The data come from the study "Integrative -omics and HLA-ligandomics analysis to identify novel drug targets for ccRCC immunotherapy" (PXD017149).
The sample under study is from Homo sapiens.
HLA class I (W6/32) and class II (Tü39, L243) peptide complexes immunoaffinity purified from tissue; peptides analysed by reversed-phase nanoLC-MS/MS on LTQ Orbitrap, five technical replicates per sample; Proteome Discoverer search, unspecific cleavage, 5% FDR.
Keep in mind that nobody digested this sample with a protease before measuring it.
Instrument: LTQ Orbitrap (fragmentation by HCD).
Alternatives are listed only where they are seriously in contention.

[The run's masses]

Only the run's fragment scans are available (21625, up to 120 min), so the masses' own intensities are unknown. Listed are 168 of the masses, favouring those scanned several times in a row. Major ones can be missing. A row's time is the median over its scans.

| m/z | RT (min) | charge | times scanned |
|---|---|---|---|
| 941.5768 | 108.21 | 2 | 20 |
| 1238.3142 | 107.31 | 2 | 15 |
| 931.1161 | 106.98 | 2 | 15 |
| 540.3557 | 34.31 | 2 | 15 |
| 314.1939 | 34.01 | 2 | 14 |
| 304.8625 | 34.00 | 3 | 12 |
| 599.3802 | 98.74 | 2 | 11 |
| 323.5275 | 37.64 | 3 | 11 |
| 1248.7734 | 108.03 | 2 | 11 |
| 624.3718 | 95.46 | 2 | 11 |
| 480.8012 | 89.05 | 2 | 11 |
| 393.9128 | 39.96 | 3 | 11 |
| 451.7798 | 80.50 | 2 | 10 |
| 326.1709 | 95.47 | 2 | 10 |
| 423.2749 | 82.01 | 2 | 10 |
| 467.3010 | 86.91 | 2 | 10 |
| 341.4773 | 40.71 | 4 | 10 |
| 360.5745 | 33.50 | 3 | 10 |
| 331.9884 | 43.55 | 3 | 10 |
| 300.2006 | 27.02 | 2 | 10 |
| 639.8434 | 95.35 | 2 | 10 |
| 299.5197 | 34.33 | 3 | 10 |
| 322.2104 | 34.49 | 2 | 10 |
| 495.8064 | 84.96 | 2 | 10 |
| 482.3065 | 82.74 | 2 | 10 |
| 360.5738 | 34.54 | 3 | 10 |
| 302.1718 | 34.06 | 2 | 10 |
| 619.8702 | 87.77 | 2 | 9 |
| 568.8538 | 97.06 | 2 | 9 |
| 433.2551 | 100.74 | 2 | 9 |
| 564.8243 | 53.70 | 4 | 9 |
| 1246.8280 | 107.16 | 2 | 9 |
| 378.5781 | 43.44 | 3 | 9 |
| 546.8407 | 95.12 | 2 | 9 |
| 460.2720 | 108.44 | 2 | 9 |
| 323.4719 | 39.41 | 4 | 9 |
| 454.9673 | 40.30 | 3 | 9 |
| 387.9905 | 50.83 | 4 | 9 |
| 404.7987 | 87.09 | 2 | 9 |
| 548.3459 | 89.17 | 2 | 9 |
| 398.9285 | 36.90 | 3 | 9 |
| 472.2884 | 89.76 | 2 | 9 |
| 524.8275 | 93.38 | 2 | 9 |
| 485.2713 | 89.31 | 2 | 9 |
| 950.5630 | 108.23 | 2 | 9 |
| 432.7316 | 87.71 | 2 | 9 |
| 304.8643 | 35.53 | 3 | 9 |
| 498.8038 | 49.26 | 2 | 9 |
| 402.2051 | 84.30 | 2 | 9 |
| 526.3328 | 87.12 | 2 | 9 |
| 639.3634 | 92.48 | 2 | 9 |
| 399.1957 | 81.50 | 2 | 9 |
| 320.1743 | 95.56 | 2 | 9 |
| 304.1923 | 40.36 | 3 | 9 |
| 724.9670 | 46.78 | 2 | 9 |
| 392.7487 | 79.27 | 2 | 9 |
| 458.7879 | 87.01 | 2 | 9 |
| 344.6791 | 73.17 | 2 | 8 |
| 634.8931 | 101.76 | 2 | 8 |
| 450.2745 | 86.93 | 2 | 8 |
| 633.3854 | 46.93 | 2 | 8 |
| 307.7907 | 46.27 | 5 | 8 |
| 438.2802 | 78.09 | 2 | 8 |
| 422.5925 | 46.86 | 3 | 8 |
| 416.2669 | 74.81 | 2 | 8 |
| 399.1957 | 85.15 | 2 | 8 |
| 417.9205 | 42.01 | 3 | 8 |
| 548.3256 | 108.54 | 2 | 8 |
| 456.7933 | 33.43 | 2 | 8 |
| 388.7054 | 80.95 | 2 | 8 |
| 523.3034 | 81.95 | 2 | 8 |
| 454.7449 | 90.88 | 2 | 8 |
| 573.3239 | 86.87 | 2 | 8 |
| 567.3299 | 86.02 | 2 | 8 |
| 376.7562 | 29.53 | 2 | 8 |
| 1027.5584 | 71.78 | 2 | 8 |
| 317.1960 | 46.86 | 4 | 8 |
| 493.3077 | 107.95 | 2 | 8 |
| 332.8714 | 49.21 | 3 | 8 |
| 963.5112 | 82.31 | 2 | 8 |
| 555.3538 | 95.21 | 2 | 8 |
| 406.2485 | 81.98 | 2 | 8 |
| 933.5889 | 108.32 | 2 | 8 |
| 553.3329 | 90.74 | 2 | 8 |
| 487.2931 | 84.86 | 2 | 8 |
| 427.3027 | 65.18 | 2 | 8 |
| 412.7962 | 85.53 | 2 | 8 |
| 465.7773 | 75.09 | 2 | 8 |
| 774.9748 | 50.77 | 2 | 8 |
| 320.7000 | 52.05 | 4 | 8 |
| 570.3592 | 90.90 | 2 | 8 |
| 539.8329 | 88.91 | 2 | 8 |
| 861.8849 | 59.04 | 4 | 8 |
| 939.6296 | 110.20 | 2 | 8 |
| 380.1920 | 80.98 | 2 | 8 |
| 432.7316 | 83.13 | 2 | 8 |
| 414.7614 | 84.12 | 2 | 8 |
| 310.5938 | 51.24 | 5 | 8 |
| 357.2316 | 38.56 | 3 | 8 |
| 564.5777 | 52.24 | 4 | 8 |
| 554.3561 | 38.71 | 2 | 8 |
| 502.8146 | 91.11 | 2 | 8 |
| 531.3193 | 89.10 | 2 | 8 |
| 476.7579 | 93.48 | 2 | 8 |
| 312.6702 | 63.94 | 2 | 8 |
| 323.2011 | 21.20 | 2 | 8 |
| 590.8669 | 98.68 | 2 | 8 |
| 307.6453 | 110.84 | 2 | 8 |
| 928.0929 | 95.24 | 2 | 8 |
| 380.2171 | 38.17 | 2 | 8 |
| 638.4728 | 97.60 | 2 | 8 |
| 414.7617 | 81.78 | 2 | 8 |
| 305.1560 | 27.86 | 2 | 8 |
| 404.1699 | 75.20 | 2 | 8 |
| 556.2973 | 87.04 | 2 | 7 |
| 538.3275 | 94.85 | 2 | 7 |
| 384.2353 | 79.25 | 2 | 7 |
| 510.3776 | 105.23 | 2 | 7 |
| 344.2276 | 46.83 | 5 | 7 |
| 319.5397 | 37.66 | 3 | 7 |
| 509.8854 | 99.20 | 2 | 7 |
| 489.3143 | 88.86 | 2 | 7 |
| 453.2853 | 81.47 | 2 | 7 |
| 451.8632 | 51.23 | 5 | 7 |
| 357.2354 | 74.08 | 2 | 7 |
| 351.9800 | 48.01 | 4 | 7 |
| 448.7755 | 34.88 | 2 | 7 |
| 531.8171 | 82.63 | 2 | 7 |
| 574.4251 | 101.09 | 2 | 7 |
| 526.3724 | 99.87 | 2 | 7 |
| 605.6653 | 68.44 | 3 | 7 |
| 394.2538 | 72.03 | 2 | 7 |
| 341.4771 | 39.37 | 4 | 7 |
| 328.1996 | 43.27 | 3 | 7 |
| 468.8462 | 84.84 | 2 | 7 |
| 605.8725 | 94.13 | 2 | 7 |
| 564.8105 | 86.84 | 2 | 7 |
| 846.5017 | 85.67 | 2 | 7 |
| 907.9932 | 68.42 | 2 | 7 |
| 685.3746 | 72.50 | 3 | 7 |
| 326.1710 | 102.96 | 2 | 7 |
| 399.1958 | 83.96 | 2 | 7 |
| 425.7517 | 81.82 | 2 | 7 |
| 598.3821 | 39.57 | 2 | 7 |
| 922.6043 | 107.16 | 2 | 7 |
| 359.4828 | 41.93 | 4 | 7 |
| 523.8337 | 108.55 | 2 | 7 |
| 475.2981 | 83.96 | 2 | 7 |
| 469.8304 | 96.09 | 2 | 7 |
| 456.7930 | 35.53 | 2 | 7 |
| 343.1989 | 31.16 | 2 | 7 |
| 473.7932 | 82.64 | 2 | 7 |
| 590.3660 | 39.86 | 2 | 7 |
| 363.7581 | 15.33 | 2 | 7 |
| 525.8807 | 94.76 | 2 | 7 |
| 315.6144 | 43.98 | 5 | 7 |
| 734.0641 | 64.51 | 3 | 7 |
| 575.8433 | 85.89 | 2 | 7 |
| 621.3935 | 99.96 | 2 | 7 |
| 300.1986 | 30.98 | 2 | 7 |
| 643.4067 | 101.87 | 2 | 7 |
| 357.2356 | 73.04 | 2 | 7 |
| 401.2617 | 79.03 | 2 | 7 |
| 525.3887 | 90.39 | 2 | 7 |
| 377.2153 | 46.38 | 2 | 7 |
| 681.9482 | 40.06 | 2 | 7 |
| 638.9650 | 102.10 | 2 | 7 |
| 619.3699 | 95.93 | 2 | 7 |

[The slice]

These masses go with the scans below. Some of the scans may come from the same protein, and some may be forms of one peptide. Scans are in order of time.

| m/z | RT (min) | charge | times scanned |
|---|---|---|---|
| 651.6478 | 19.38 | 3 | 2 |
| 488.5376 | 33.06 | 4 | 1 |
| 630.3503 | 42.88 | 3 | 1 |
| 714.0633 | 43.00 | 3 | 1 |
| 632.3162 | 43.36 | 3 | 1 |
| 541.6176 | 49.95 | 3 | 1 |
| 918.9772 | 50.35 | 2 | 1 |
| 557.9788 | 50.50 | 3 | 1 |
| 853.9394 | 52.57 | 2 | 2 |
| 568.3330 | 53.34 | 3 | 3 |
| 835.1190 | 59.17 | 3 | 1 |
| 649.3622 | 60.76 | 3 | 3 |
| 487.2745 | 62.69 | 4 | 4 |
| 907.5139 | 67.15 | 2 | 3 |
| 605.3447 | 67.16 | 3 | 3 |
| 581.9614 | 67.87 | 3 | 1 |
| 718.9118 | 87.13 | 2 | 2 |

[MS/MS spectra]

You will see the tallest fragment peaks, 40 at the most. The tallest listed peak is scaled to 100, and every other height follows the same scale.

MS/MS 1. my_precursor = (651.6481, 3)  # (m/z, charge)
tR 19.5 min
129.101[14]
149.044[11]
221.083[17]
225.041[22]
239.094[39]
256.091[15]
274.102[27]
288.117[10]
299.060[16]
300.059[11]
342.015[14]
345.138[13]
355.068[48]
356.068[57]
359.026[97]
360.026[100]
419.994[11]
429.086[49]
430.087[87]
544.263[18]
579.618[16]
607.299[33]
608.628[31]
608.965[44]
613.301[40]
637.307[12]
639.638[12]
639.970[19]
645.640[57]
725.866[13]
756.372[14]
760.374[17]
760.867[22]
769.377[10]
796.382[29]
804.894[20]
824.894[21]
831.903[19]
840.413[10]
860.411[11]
Top candidate: [Acetyl]-SSGAASGTGRGRPRGGGPGPGD
Certainty: highly likely, 90%
Ion assignments: 256.091 b3-H2O; 274.102 b3; 288.117 y3; 345.138 b4; 544.263 b12++; 579.618 y20+++; 608.628 y21+++; 608.965 y21+++ isotope; 645.640 parent-H2O+++; 725.866 y16++; 756.372 b17++; 760.374 y17-H2O++; 760.867 y17-NH3++; 796.382 b18-NH3++; 804.894 b18++; 824.894 b19-NH3++; 831.903 y19-NH3++; 840.413 y19++; 860.411 y20-NH3++

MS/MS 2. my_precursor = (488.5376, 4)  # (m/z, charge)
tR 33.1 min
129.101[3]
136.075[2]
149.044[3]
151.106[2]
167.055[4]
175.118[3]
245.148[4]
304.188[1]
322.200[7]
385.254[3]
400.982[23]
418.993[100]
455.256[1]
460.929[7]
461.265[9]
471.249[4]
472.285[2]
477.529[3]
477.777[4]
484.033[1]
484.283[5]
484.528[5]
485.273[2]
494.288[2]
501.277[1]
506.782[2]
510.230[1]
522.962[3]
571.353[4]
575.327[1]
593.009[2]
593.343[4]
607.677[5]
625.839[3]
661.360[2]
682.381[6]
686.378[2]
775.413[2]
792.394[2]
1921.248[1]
Top candidate: IGRAGTVRRQAVDVSPLR
Certainty: highly likely, 90%
Ion assignments: 175.118 y1; 385.254 y3; 460.929 b13+++; 461.265 b13+++ isotope; 472.285 y4; 484.033 parent-H2O++++; 522.962 b15+++; 571.353 y5; 575.327 b11-NH3++; 593.009 b17+++; 682.381 b13-NH3++; 686.378 y6

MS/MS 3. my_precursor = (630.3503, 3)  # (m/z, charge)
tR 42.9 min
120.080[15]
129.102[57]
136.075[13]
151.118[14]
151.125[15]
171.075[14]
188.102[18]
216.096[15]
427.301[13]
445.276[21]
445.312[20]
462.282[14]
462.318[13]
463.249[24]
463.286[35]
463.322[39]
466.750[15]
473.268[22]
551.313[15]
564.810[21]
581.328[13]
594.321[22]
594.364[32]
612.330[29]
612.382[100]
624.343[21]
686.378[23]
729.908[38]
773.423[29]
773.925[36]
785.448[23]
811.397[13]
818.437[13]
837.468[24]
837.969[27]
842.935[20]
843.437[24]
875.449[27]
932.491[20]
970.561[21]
Top candidate: NTKSPLFMGKVVNPTQK
Certainty: almost certain, 99%
Ion assignments: 120.080 F immonium; 129.102 y1-H2O; 188.102 a2; 216.096 b2; 473.268 y4; 624.343 parent-H2O+++; 686.378 y6; 729.908 y13++; 773.423 y14++; 773.925 y14++ isotope; 785.448 y7; 837.468 y15++; 837.969 y15++ isotope; 970.561 y9

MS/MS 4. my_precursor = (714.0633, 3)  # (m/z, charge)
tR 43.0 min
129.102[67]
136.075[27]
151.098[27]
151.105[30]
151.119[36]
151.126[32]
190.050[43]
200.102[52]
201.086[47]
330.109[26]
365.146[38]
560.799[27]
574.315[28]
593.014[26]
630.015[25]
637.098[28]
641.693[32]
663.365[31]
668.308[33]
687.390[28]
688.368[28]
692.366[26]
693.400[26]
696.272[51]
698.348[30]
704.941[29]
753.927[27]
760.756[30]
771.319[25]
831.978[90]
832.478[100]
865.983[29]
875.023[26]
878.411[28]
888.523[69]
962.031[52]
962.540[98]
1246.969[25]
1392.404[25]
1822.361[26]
Top candidate: KPPKPVSKMRMATPLLM[Oxidation]QA
Certainty: highly likely, 90%
Ion assignments: 200.102 y2-H2O; 201.086 y2-NH3; 365.146 y3; 688.368 y6; 831.978 b15++; 832.478 b15++ isotope; 888.523 b16++; 962.031 b17++; 962.540 b17++ isotope

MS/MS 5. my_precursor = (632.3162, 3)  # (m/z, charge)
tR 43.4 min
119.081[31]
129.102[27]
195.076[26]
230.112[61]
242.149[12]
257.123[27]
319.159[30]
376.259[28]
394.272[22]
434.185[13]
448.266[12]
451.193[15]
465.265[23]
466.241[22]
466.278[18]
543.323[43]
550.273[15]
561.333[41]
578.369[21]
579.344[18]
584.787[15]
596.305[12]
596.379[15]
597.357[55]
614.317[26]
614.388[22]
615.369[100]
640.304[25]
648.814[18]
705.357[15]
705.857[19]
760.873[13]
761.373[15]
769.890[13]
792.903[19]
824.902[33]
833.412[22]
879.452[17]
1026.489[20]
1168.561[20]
Top candidate: TQQQIQAAM[Oxidation]GFKIDDKG
Certainty: almost certain, 99%
Ion assignments: 230.112 b2; 319.159 y3; 434.185 y4; 584.787 y11++; 640.304 y12-NH3++; 648.814 y12++; 705.357 y13++; 705.857 y13++ isotope; 760.873 y14-NH3++; 761.373 y14-NH3++ isotope; 824.902 y15-NH3++; 833.412 y15++; 879.452 y8; 1026.489 y9; 1168.561 y11

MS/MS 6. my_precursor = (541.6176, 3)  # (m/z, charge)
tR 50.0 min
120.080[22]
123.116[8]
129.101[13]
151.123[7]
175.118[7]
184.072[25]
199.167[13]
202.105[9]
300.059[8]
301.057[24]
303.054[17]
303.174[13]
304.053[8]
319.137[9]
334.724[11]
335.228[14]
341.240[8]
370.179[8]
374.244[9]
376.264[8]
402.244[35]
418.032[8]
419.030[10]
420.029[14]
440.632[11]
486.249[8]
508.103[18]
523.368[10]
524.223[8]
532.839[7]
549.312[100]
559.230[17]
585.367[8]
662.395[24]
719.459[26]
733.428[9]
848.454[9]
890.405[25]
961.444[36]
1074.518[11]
Top candidate: KDEISTTDAIFVQR
Certainty: almost certain, 99%
Ion assignments: 120.080 F immonium; 175.118 y1; 303.174 y2; 402.244 y3; 486.249 b4; 549.312 y4; 662.395 y5; 733.428 y6; 848.454 y7; 890.405 b8; 961.444 b9; 1074.518 b10

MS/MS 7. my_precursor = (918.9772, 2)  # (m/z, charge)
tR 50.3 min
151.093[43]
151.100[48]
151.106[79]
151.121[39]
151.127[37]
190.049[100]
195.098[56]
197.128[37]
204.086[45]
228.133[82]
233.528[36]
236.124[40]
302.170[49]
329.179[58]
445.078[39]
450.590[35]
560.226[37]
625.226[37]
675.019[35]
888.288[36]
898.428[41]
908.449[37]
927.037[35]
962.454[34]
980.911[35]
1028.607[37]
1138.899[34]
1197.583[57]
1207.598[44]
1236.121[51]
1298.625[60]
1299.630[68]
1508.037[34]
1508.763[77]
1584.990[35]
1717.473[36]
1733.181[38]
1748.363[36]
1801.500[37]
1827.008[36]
Top candidate: INTPLTTTSGNLHGQPVS
Certainty: highly likely, 90%
Ion assignments: 228.133 b2; 302.170 y3; 329.179 b3; 908.449 y9; 1197.583 y12; 1298.625 y13; 1299.630 y13 isotope; 1508.763 y15

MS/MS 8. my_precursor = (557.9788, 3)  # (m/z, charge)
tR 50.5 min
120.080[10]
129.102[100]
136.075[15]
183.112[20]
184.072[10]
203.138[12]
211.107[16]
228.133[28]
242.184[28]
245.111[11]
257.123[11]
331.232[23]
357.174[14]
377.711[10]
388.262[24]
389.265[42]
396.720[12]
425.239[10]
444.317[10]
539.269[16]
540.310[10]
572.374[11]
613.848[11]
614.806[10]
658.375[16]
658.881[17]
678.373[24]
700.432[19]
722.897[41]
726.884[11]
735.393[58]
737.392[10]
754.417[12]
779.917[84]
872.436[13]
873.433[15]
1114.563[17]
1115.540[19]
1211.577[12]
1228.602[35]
Top candidate: INEIRQMSGAQIKIA
Certainty: almost certain, 99%
Ion assignments: 203.138 y2; 211.107 b2-NH3; 228.133 b2; 242.184 IK internal; 257.123 GAQ internal; 331.232 y3; 357.174 b3; 377.711 b6++; 444.317 y4; 572.374 y5; 614.806 b11++; 658.375 y12++; 658.881 y12++ isotope; 700.432 y7; 722.897 y13++; 726.884 b13-NH3++; 735.393 b13++; 737.392 b6-NH3; 754.417 b6; 779.917 y14++; 1211.577 b11-NH3; 1228.602 b11

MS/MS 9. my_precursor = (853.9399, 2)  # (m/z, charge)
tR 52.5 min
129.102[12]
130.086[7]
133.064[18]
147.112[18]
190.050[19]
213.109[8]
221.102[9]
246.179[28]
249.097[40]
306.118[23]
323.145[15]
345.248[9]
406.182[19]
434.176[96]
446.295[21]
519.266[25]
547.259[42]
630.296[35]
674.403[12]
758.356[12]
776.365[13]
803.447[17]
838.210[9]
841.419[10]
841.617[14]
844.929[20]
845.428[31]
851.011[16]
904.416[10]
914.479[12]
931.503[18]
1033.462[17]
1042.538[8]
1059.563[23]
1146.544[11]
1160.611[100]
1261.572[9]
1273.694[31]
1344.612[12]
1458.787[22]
Top candidate: [Gln->pyro-Glu]-QHGQITQQELDTVVK
Certainty: almost certain, 99%
Ion assignments: 129.102 y1-H2O; 130.086 y1-NH3; 147.112 y1; 221.102 a2; 246.179 y2; 249.097 b2; 306.118 b3; 323.145 HGQ internal; 345.248 y3; 406.182 a4; 434.176 b4; 446.295 y4; 519.266 a5; 547.259 b5; 630.296 b6-H2O; 674.403 y6; 758.356 b7-H2O; 776.365 b7; 803.447 y7; 844.929 parent-H2O++; 845.428 parent-NH3++; 904.416 b8; 914.479 y8-NH3; 931.503 y8; 1033.462 b9; 1042.538 y9-NH3; 1059.563 y9; 1146.544 b10; 1160.611 y10; 1261.572 b11; 1273.694 y11; 1344.612 b12-H2O

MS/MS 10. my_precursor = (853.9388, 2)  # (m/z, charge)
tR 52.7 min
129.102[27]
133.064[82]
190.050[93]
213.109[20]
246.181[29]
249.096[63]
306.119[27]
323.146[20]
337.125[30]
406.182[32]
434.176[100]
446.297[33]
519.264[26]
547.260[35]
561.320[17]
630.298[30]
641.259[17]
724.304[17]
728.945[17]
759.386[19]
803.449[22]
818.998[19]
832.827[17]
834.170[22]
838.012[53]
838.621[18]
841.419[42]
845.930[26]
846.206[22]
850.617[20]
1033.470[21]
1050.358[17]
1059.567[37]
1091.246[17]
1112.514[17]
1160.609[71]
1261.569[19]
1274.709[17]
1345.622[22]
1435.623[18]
The same precursor as scan 9 and at about the same time. Shared peaks include scan 9's b5, b9, b11, y2, y4, y7, y9 and y10.
Top candidate: [Gln->pyro-Glu]-QHGQITQQELDTVVK
Certainty: almost certain, 99%
Ion assignments: 129.102 y1-H2O; 246.181 y2; 249.096 b2; 306.119 b3; 323.146 HGQ internal; 406.182 a4; 434.176 b4; 446.297 y4; 519.264 a5; 547.260 b5; 561.320 y5; 630.298 b6-H2O; 803.449 y7; 1033.470 b9; 1059.567 y9; 1160.609 y10; 1261.569 b11

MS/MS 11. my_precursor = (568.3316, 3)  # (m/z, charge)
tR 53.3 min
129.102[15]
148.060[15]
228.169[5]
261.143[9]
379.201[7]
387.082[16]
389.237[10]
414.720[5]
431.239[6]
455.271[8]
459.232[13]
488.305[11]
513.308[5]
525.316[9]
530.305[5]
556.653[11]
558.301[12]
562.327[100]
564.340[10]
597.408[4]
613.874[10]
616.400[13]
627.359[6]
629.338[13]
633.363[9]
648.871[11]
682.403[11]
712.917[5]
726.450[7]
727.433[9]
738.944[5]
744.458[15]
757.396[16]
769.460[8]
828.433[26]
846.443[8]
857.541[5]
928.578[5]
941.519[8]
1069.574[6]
Top candidate: EPLHVAQALQKVKIE
Certainty: almost certain, 99%
Ion assignments: 148.060 y1; 228.169 KV internal; 261.143 y2; 379.201 b7-H2O++; 389.237 y3; 414.720 b8-H2O++; 455.271 y12+++; 459.232 b4-H2O; 488.305 y4; 525.316 y14+++; 558.301 b5-H2O; 562.327 parent-H2O+++; 564.340 y10++; 613.874 y11++; 616.400 y5; 629.338 b6-H2O; 648.871 b12-H2O++; 682.403 y12++; 712.917 b13-H2O++; 726.450 y6-H2O; 727.433 y6-NH3; 738.944 y13++; 744.458 y6; 757.396 b7-H2O; 769.460 b14-H2O++; 828.433 b8-H2O; 846.443 b8; 857.541 y7; 928.578 y8; 941.519 b9-H2O; 1069.574 b10-H2O

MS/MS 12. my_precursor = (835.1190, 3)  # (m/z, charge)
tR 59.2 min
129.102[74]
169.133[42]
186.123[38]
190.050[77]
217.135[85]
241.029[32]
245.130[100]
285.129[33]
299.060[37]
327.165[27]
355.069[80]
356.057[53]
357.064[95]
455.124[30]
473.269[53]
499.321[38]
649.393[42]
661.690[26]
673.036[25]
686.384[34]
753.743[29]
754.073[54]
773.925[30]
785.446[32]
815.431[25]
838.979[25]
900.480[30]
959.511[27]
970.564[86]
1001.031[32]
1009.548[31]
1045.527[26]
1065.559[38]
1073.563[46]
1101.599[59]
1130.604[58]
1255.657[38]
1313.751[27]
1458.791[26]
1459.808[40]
Relative to scan 3, this peptide measures about 614.31 Da heavier. Shared peaks include scan 3's y4, y6, y7 and y9.
Top candidate: LMIEQNTKSPLFMGKVVNPTQK
Certainty: highly likely, 90%
Ion assignments: 129.102 y1-H2O; 217.135 a2; 245.130 b2; 327.165 PTQ internal; 473.269 y4; 686.384 y6; 753.743 y20+++; 754.073 y20+++ isotope; 785.446 y7; 900.480 b16-H2O++; 970.564 y9; 1045.527 b9; 1073.563 y19++; 1101.599 y10; 1255.657 b11; 1458.791 y13; 1459.808 y13 isotope

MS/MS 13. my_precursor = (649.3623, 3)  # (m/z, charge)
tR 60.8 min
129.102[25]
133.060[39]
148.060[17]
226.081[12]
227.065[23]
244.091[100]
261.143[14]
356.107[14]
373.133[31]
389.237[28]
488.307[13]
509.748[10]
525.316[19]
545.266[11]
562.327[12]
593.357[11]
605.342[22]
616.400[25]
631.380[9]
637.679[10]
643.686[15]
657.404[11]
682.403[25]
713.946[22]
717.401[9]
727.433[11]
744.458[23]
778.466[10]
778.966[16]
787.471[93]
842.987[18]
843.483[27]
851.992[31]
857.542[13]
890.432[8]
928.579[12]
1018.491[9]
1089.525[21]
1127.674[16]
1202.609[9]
Compared with scan 11, this peptide measures about 243.09 Da heavier. Shared peaks include that scan's y3, y4, y5, y6, y7, y8, y12++ and y14+++. Shifted by that mass: scan 11's b8 to 1089.525 (b10 here).
Top candidate: DQEPLHVAQALQKVKIE
Certainty: almost certain, 99%
Ion assignments: 148.060 y1; 226.081 b2-H2O; 227.065 b2-NH3; 244.091 b2; 261.143 y2; 356.107 b3-NH3; 373.133 b3; 389.237 y3; 488.307 y4; 509.748 b9++; 525.316 y14+++; 545.266 b10++; 616.400 y5; 643.686 parent-NH3+++; 682.403 y12++; 727.433 y6-NH3; 744.458 y6; 778.466 y14-H2O++; 778.966 y14-H2O++ isotope; 787.471 y14++; 842.987 y15-H2O++; 843.483 y15-H2O++ isotope; 851.992 y15++; 857.542 y7; 890.432 b8; 928.579 y8; 1018.491 b9; 1089.525 b10; 1127.674 y10; 1202.609 b11

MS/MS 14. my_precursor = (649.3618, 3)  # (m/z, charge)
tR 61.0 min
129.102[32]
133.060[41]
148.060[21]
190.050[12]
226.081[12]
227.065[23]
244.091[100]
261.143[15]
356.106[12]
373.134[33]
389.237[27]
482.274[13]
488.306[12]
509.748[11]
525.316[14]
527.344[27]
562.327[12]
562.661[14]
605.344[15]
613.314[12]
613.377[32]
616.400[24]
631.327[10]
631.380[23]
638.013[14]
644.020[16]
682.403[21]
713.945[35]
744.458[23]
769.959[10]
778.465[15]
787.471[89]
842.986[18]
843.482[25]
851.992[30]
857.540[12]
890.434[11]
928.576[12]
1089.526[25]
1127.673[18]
Same precursor as scan 13 and at about the same time. The peaks in common include that scan's y6, y7, y8, y10, y12++, y14++, y14+++ and y15++.
Top candidate: DQEPLHVAQALQKVKIE
Certainty: almost certain, 99%
Ion assignments: 148.060 y1; 226.081 b2-H2O; 227.065 b2-NH3; 244.091 b2; 261.143 y2; 356.106 b3-NH3; 373.134 b3; 389.237 y3; 488.306 y4; 509.748 b9++; 525.316 y14+++; 616.400 y5; 682.403 y12++; 744.458 y6; 778.465 y14-H2O++; 787.471 y14++; 842.986 y15-H2O++; 843.482 y15-H2O++ isotope; 851.992 y15++; 857.540 y7; 890.434 b8; 928.576 y8; 1089.526 b10; 1127.673 y10

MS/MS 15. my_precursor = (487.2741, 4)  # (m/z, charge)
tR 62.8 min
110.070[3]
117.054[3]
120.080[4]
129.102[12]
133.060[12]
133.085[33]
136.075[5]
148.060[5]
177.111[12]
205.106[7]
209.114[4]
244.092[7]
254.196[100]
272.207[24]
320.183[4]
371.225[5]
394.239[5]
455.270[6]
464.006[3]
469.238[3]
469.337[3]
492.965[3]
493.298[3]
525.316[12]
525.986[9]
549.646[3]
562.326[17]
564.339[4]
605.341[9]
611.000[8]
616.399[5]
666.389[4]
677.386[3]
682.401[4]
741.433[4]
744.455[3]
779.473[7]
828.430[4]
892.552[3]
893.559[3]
Same neutral mass as scan 13, at another charge, but 2 min later. Shared peaks include that scan's b2, y1, y5, y6, y12++ and y14+++.
Top candidate: DQEPLHVAQALQKVKIE
Certainty: almost certain, 99%
Ion assignments: 110.070 H immonium; 148.060 y1; 244.092 b2; 371.225 y3-H2O; 394.239 y14++++; 455.270 y12+++; 492.965 y13+++; 493.298 y13+++ isotope; 525.316 y14+++; 564.339 y10++; 616.399 y5; 682.401 y12++; 744.455 y6

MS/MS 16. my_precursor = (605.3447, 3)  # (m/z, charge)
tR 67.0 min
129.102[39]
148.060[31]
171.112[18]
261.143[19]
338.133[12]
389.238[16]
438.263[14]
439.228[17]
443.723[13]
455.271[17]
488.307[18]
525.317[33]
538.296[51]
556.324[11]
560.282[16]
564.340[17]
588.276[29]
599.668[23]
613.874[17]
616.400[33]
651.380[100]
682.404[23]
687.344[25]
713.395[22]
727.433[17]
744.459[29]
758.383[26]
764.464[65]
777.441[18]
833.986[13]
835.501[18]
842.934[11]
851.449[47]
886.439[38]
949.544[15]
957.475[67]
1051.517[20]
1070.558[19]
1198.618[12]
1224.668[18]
Compared with scan 11, the neutral mass is about 111.04 Da heavier. Recurring here: scan 11's y3, y4, y5, y6, y10++, y11++, y12++ and y14+++. Shifted by that mass: that scan's b8 to 957.475 (b9 here).
Top candidate: [Gln->pyro-Glu]-QEPLHVAQALQKVKIE
Certainty: almost certain, 99%
Ion assignments: 148.060 y1; 261.143 y2; 338.133 b3; 389.238 y3; 443.723 b8++; 488.307 y4; 525.317 y14+++; 560.282 a5; 564.340 y10++; 588.276 b5; 599.668 parent-NH3+++; 613.874 y11++; 616.400 y5; 682.404 y12++; 687.344 b6; 713.395 b13++; 727.433 y6-NH3; 744.459 y6; 758.383 b7; 777.441 b14++; 833.986 b15++; 886.439 b8; 957.475 b9; 1070.558 b10; 1198.618 b11
Another precursor seems to contribute: LGEYKFQNALLVRYT (3+, m/z 605.67): 171.112 b2; 439.228 y3; 538.296 y4; 651.380 y5; 764.464 y6; 835.501 y7; 949.544 y8; 1051.517 b9; 1224.668 y10

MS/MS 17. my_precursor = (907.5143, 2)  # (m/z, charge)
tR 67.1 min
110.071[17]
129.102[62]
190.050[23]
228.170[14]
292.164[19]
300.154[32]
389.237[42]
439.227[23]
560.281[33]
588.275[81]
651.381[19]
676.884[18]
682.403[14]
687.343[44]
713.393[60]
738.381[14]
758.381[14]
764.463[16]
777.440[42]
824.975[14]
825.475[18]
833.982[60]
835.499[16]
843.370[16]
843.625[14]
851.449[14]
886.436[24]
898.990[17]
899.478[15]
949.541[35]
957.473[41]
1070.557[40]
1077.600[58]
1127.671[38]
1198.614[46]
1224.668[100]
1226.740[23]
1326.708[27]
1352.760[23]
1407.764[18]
Same neutral mass as scan 16, at another charge and at about the same time. Shared peaks include that scan's b9, b10, b11, b13++, b14++, b15++, y3 and y12++.
Top candidate: [Gln->pyro-Glu]-QEPLHVAQALQKVKIE
Certainty: almost certain, 99%
Ion assignments: 110.071 H immonium; 228.170 KV internal; 389.237 y3; 560.281 a5; 588.275 b5; 682.403 y12++; 687.343 b6; 713.393 b13++; 758.381 b7; 777.440 b14++; 824.975 b15-H2O++; 825.475 b15-NH3++; 833.982 b15++; 886.436 b8; 898.990 parent-NH3++; 899.478 parent-NH3++ isotope; 957.473 b9; 1070.557 b10; 1127.671 y10; 1198.614 b11; 1226.740 y11; 1326.708 b12; 1407.764 b13-H2O
Another precursor seems to contribute: LGEYKFQNALLVRYT (2+, m/z 907.99): 300.154 b3; 439.227 y3; 651.381 y5; 738.381 b6; 764.463 y6; 835.499 y7; 949.541 y8; 1077.600 y9; 1224.668 y10; 1352.760 y11

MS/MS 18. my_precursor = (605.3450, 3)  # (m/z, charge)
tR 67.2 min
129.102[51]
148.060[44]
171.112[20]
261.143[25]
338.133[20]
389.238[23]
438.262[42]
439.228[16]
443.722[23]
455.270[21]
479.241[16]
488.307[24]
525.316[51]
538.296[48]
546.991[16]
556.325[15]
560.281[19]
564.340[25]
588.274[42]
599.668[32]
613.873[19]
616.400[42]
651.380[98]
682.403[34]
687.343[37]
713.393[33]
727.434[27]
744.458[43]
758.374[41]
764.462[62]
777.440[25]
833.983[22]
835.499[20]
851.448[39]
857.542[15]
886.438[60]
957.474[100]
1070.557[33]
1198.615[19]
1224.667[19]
Same neutral mass as scan 17, in a different charge state and at about the same time. Shared peaks include that scan's b9, b10, b11, b13++, b14++, b15++, y3 and y12++.
Top candidate: [Gln->pyro-Glu]-QEPLHVAQALQKVKIE
Certainty: almost certain, 99%
Ion assignments: 148.060 y1; 261.143 y2; 338.133 b3; 389.238 y3; 443.722 b8++; 479.241 b9++; 488.307 y4; 525.316 y14+++; 560.281 a5; 564.340 y10++; 588.274 b5; 599.668 parent-NH3+++; 613.873 y11++; 616.400 y5; 682.403 y12++; 687.343 b6; 713.393 b13++; 727.434 y6-NH3; 744.458 y6; 758.374 b7; 777.440 b14++; 833.983 b15++; 857.542 y7; 886.438 b8; 957.474 b9; 1070.557 b10; 1198.615 b11
Another precursor seems to contribute: LGEYKFQNALLVRYT (3+, m/z 605.67): 171.112 b2; 439.228 y3; 538.296 y4; 651.380 y5; 764.462 y6; 835.499 y7; 1224.667 y10

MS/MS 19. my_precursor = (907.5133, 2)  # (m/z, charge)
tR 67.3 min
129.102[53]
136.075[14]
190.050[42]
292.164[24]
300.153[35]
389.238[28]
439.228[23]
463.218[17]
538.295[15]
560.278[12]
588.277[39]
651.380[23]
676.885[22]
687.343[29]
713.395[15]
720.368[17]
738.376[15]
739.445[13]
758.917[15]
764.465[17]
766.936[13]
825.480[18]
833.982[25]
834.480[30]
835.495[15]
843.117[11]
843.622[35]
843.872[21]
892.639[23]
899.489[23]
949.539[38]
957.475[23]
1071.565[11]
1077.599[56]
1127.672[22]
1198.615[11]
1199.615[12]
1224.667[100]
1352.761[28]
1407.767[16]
The same neutral mass as scan 16, at another charge and at about the same time. Recurring here: scan 16's b5, b6, b9, b11, b13++, b15++ and y3.
Top candidate: [Gln->pyro-Glu]-QEPLHVAQALQKVKIE
Certainty: highly likely, 90%
Ion assignments: 389.238 y3; 560.278 a5; 588.277 b5; 687.343 b6; 713.395 b13++; 833.982 b15++; 834.480 b15++ isotope; 957.475 b9; 1127.672 y10; 1198.615 b11; 1199.615 b11 isotope; 1407.767 b13-H2O
Another precursor seems to contribute: LGEYKFQNALLVRYT (2+, m/z 907.99): 300.153 b3; 439.228 y3; 463.218 b4; 538.295 y4; 651.380 y5; 738.376 b6; 764.465 y6; 835.495 y7; 949.539 y8; 1077.599 y9; 1224.667 y10; 1352.761 y11

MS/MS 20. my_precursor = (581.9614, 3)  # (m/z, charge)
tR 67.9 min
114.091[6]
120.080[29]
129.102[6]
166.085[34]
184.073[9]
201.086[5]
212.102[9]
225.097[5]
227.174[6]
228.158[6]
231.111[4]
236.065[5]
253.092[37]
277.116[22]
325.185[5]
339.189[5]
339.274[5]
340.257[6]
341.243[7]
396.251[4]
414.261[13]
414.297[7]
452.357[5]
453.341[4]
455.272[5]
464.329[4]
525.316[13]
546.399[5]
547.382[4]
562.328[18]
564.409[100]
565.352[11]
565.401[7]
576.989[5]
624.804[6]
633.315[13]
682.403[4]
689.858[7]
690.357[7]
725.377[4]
Top candidate: DHPTFNKITPNLAEF
Certainty: highly likely, 90%
Ion assignments: 120.080 F immonium; 166.085 y1; 225.097 a2; 253.092 b2; 277.116 y2-H2O; 325.185 PNL internal; 624.804 b11-NH3++; 633.315 b11++; 689.858 b12++; 690.357 b12++ isotope; 725.377 b13++

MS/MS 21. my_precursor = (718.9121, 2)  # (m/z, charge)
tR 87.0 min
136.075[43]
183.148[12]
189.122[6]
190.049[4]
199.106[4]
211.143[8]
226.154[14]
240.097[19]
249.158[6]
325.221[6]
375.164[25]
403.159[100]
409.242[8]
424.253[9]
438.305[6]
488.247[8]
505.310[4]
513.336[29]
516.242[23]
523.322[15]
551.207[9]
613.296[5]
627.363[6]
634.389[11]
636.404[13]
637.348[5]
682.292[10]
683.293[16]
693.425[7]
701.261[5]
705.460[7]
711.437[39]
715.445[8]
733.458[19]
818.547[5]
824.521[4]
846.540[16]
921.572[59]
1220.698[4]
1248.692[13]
Top candidate: [Gln->pyro-Glu]-QQYLPLPTPKVIG
Certainty: almost certain, 99%
Ion assignments: 136.075 Y immonium; 183.148 LP-CO internal; 189.122 y2; 199.106 PT internal; 211.143 LP internal; 226.154 PK internal; 240.097 b2; 325.221 PKV internal; 375.164 a3; 403.159 b3; 409.242 PLPT internal; 424.253 PTPK internal; 438.305 PKVI internal; 488.247 a4; 513.336 y5; 516.242 b4; 523.322 PTPKV internal; 613.296 b5; 634.389 PLPTPK internal; 636.404 PTPKVI internal; 693.425 y7-H2O; 711.437 y7; 824.521 y8; 921.572 y9; 1220.698 a11; 1248.692 b11

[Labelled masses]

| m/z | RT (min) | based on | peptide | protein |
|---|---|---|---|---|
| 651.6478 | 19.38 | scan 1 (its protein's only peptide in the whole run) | [Acetyl]-SSGAASGTGRGRPRGGGPGPGD | RRAS (rests on one peptide) |
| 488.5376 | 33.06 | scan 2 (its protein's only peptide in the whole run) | IGRAGTVRRQAVDVSPLR | RPS5 (rests on one peptide) |
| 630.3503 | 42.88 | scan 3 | NTKSPLFMGKVVNPTQK | SERPINA1 |
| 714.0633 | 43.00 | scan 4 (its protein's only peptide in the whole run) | KPPKPVSKMRMATPLLM[Oxidation]QA | CD74 (rests on one peptide) |
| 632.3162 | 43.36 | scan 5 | TQQQIQAAM[Oxidation]GFKIDDKG | SERPINE1 |
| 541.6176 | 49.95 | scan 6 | KDEISTTDAIFVQR | SERPINE1 |
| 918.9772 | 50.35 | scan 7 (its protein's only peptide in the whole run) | INTPLTTTSGNLHGQPVS | ARG1 (rests on one peptide) |
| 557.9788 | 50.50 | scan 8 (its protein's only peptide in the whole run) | INEIRQMSGAQIKIA | PCBP1 (or a close relative) (rests on one peptide) |
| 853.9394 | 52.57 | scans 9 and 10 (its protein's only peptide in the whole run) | [Gln->pyro-Glu]-QHGQITQQELDTVVK | LMAN1 (rests on one peptide) |
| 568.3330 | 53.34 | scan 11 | EPLHVAQALQKVKIE | SERPINE1 |
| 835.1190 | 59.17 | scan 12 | LMIEQNTKSPLFMGKVVNPTQK | SERPINA1 |
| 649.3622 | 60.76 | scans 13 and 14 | DQEPLHVAQALQKVKIE | SERPINE1 |
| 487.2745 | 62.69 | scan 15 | DQEPLHVAQALQKVKIE | SERPINE1 |
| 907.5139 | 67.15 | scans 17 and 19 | [Gln->pyro-Glu]-QEPLHVAQALQKVKIE | SERPINE1 |
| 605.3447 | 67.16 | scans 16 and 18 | [Gln->pyro-Glu]-QEPLHVAQALQKVKIE | SERPINE1 |
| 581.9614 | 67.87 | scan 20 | DHPTFNKITPNLAEF | SERPINA1 |
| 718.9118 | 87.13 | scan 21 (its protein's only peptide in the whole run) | [Gln->pyro-Glu]-QQYLPLPTPKVIG | HSPA13 (rests on one peptide) |

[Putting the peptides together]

- Scans 3, 12 and 20: 3 peptides of Alpha-1-antitrypsin (SERPINA1, P01009). These scans cover residues 43-57 and 397-418 of its 418 residues.
- Scans 5, 6, 11, 13, 14, 15, 16, 17, 18 and 19: 5 peptides of Plasminogen activator inhibitor 1 (SERPINE1, P05121). These scans cover residues 77-93, 111-124 and 334-350 of its 402 residues.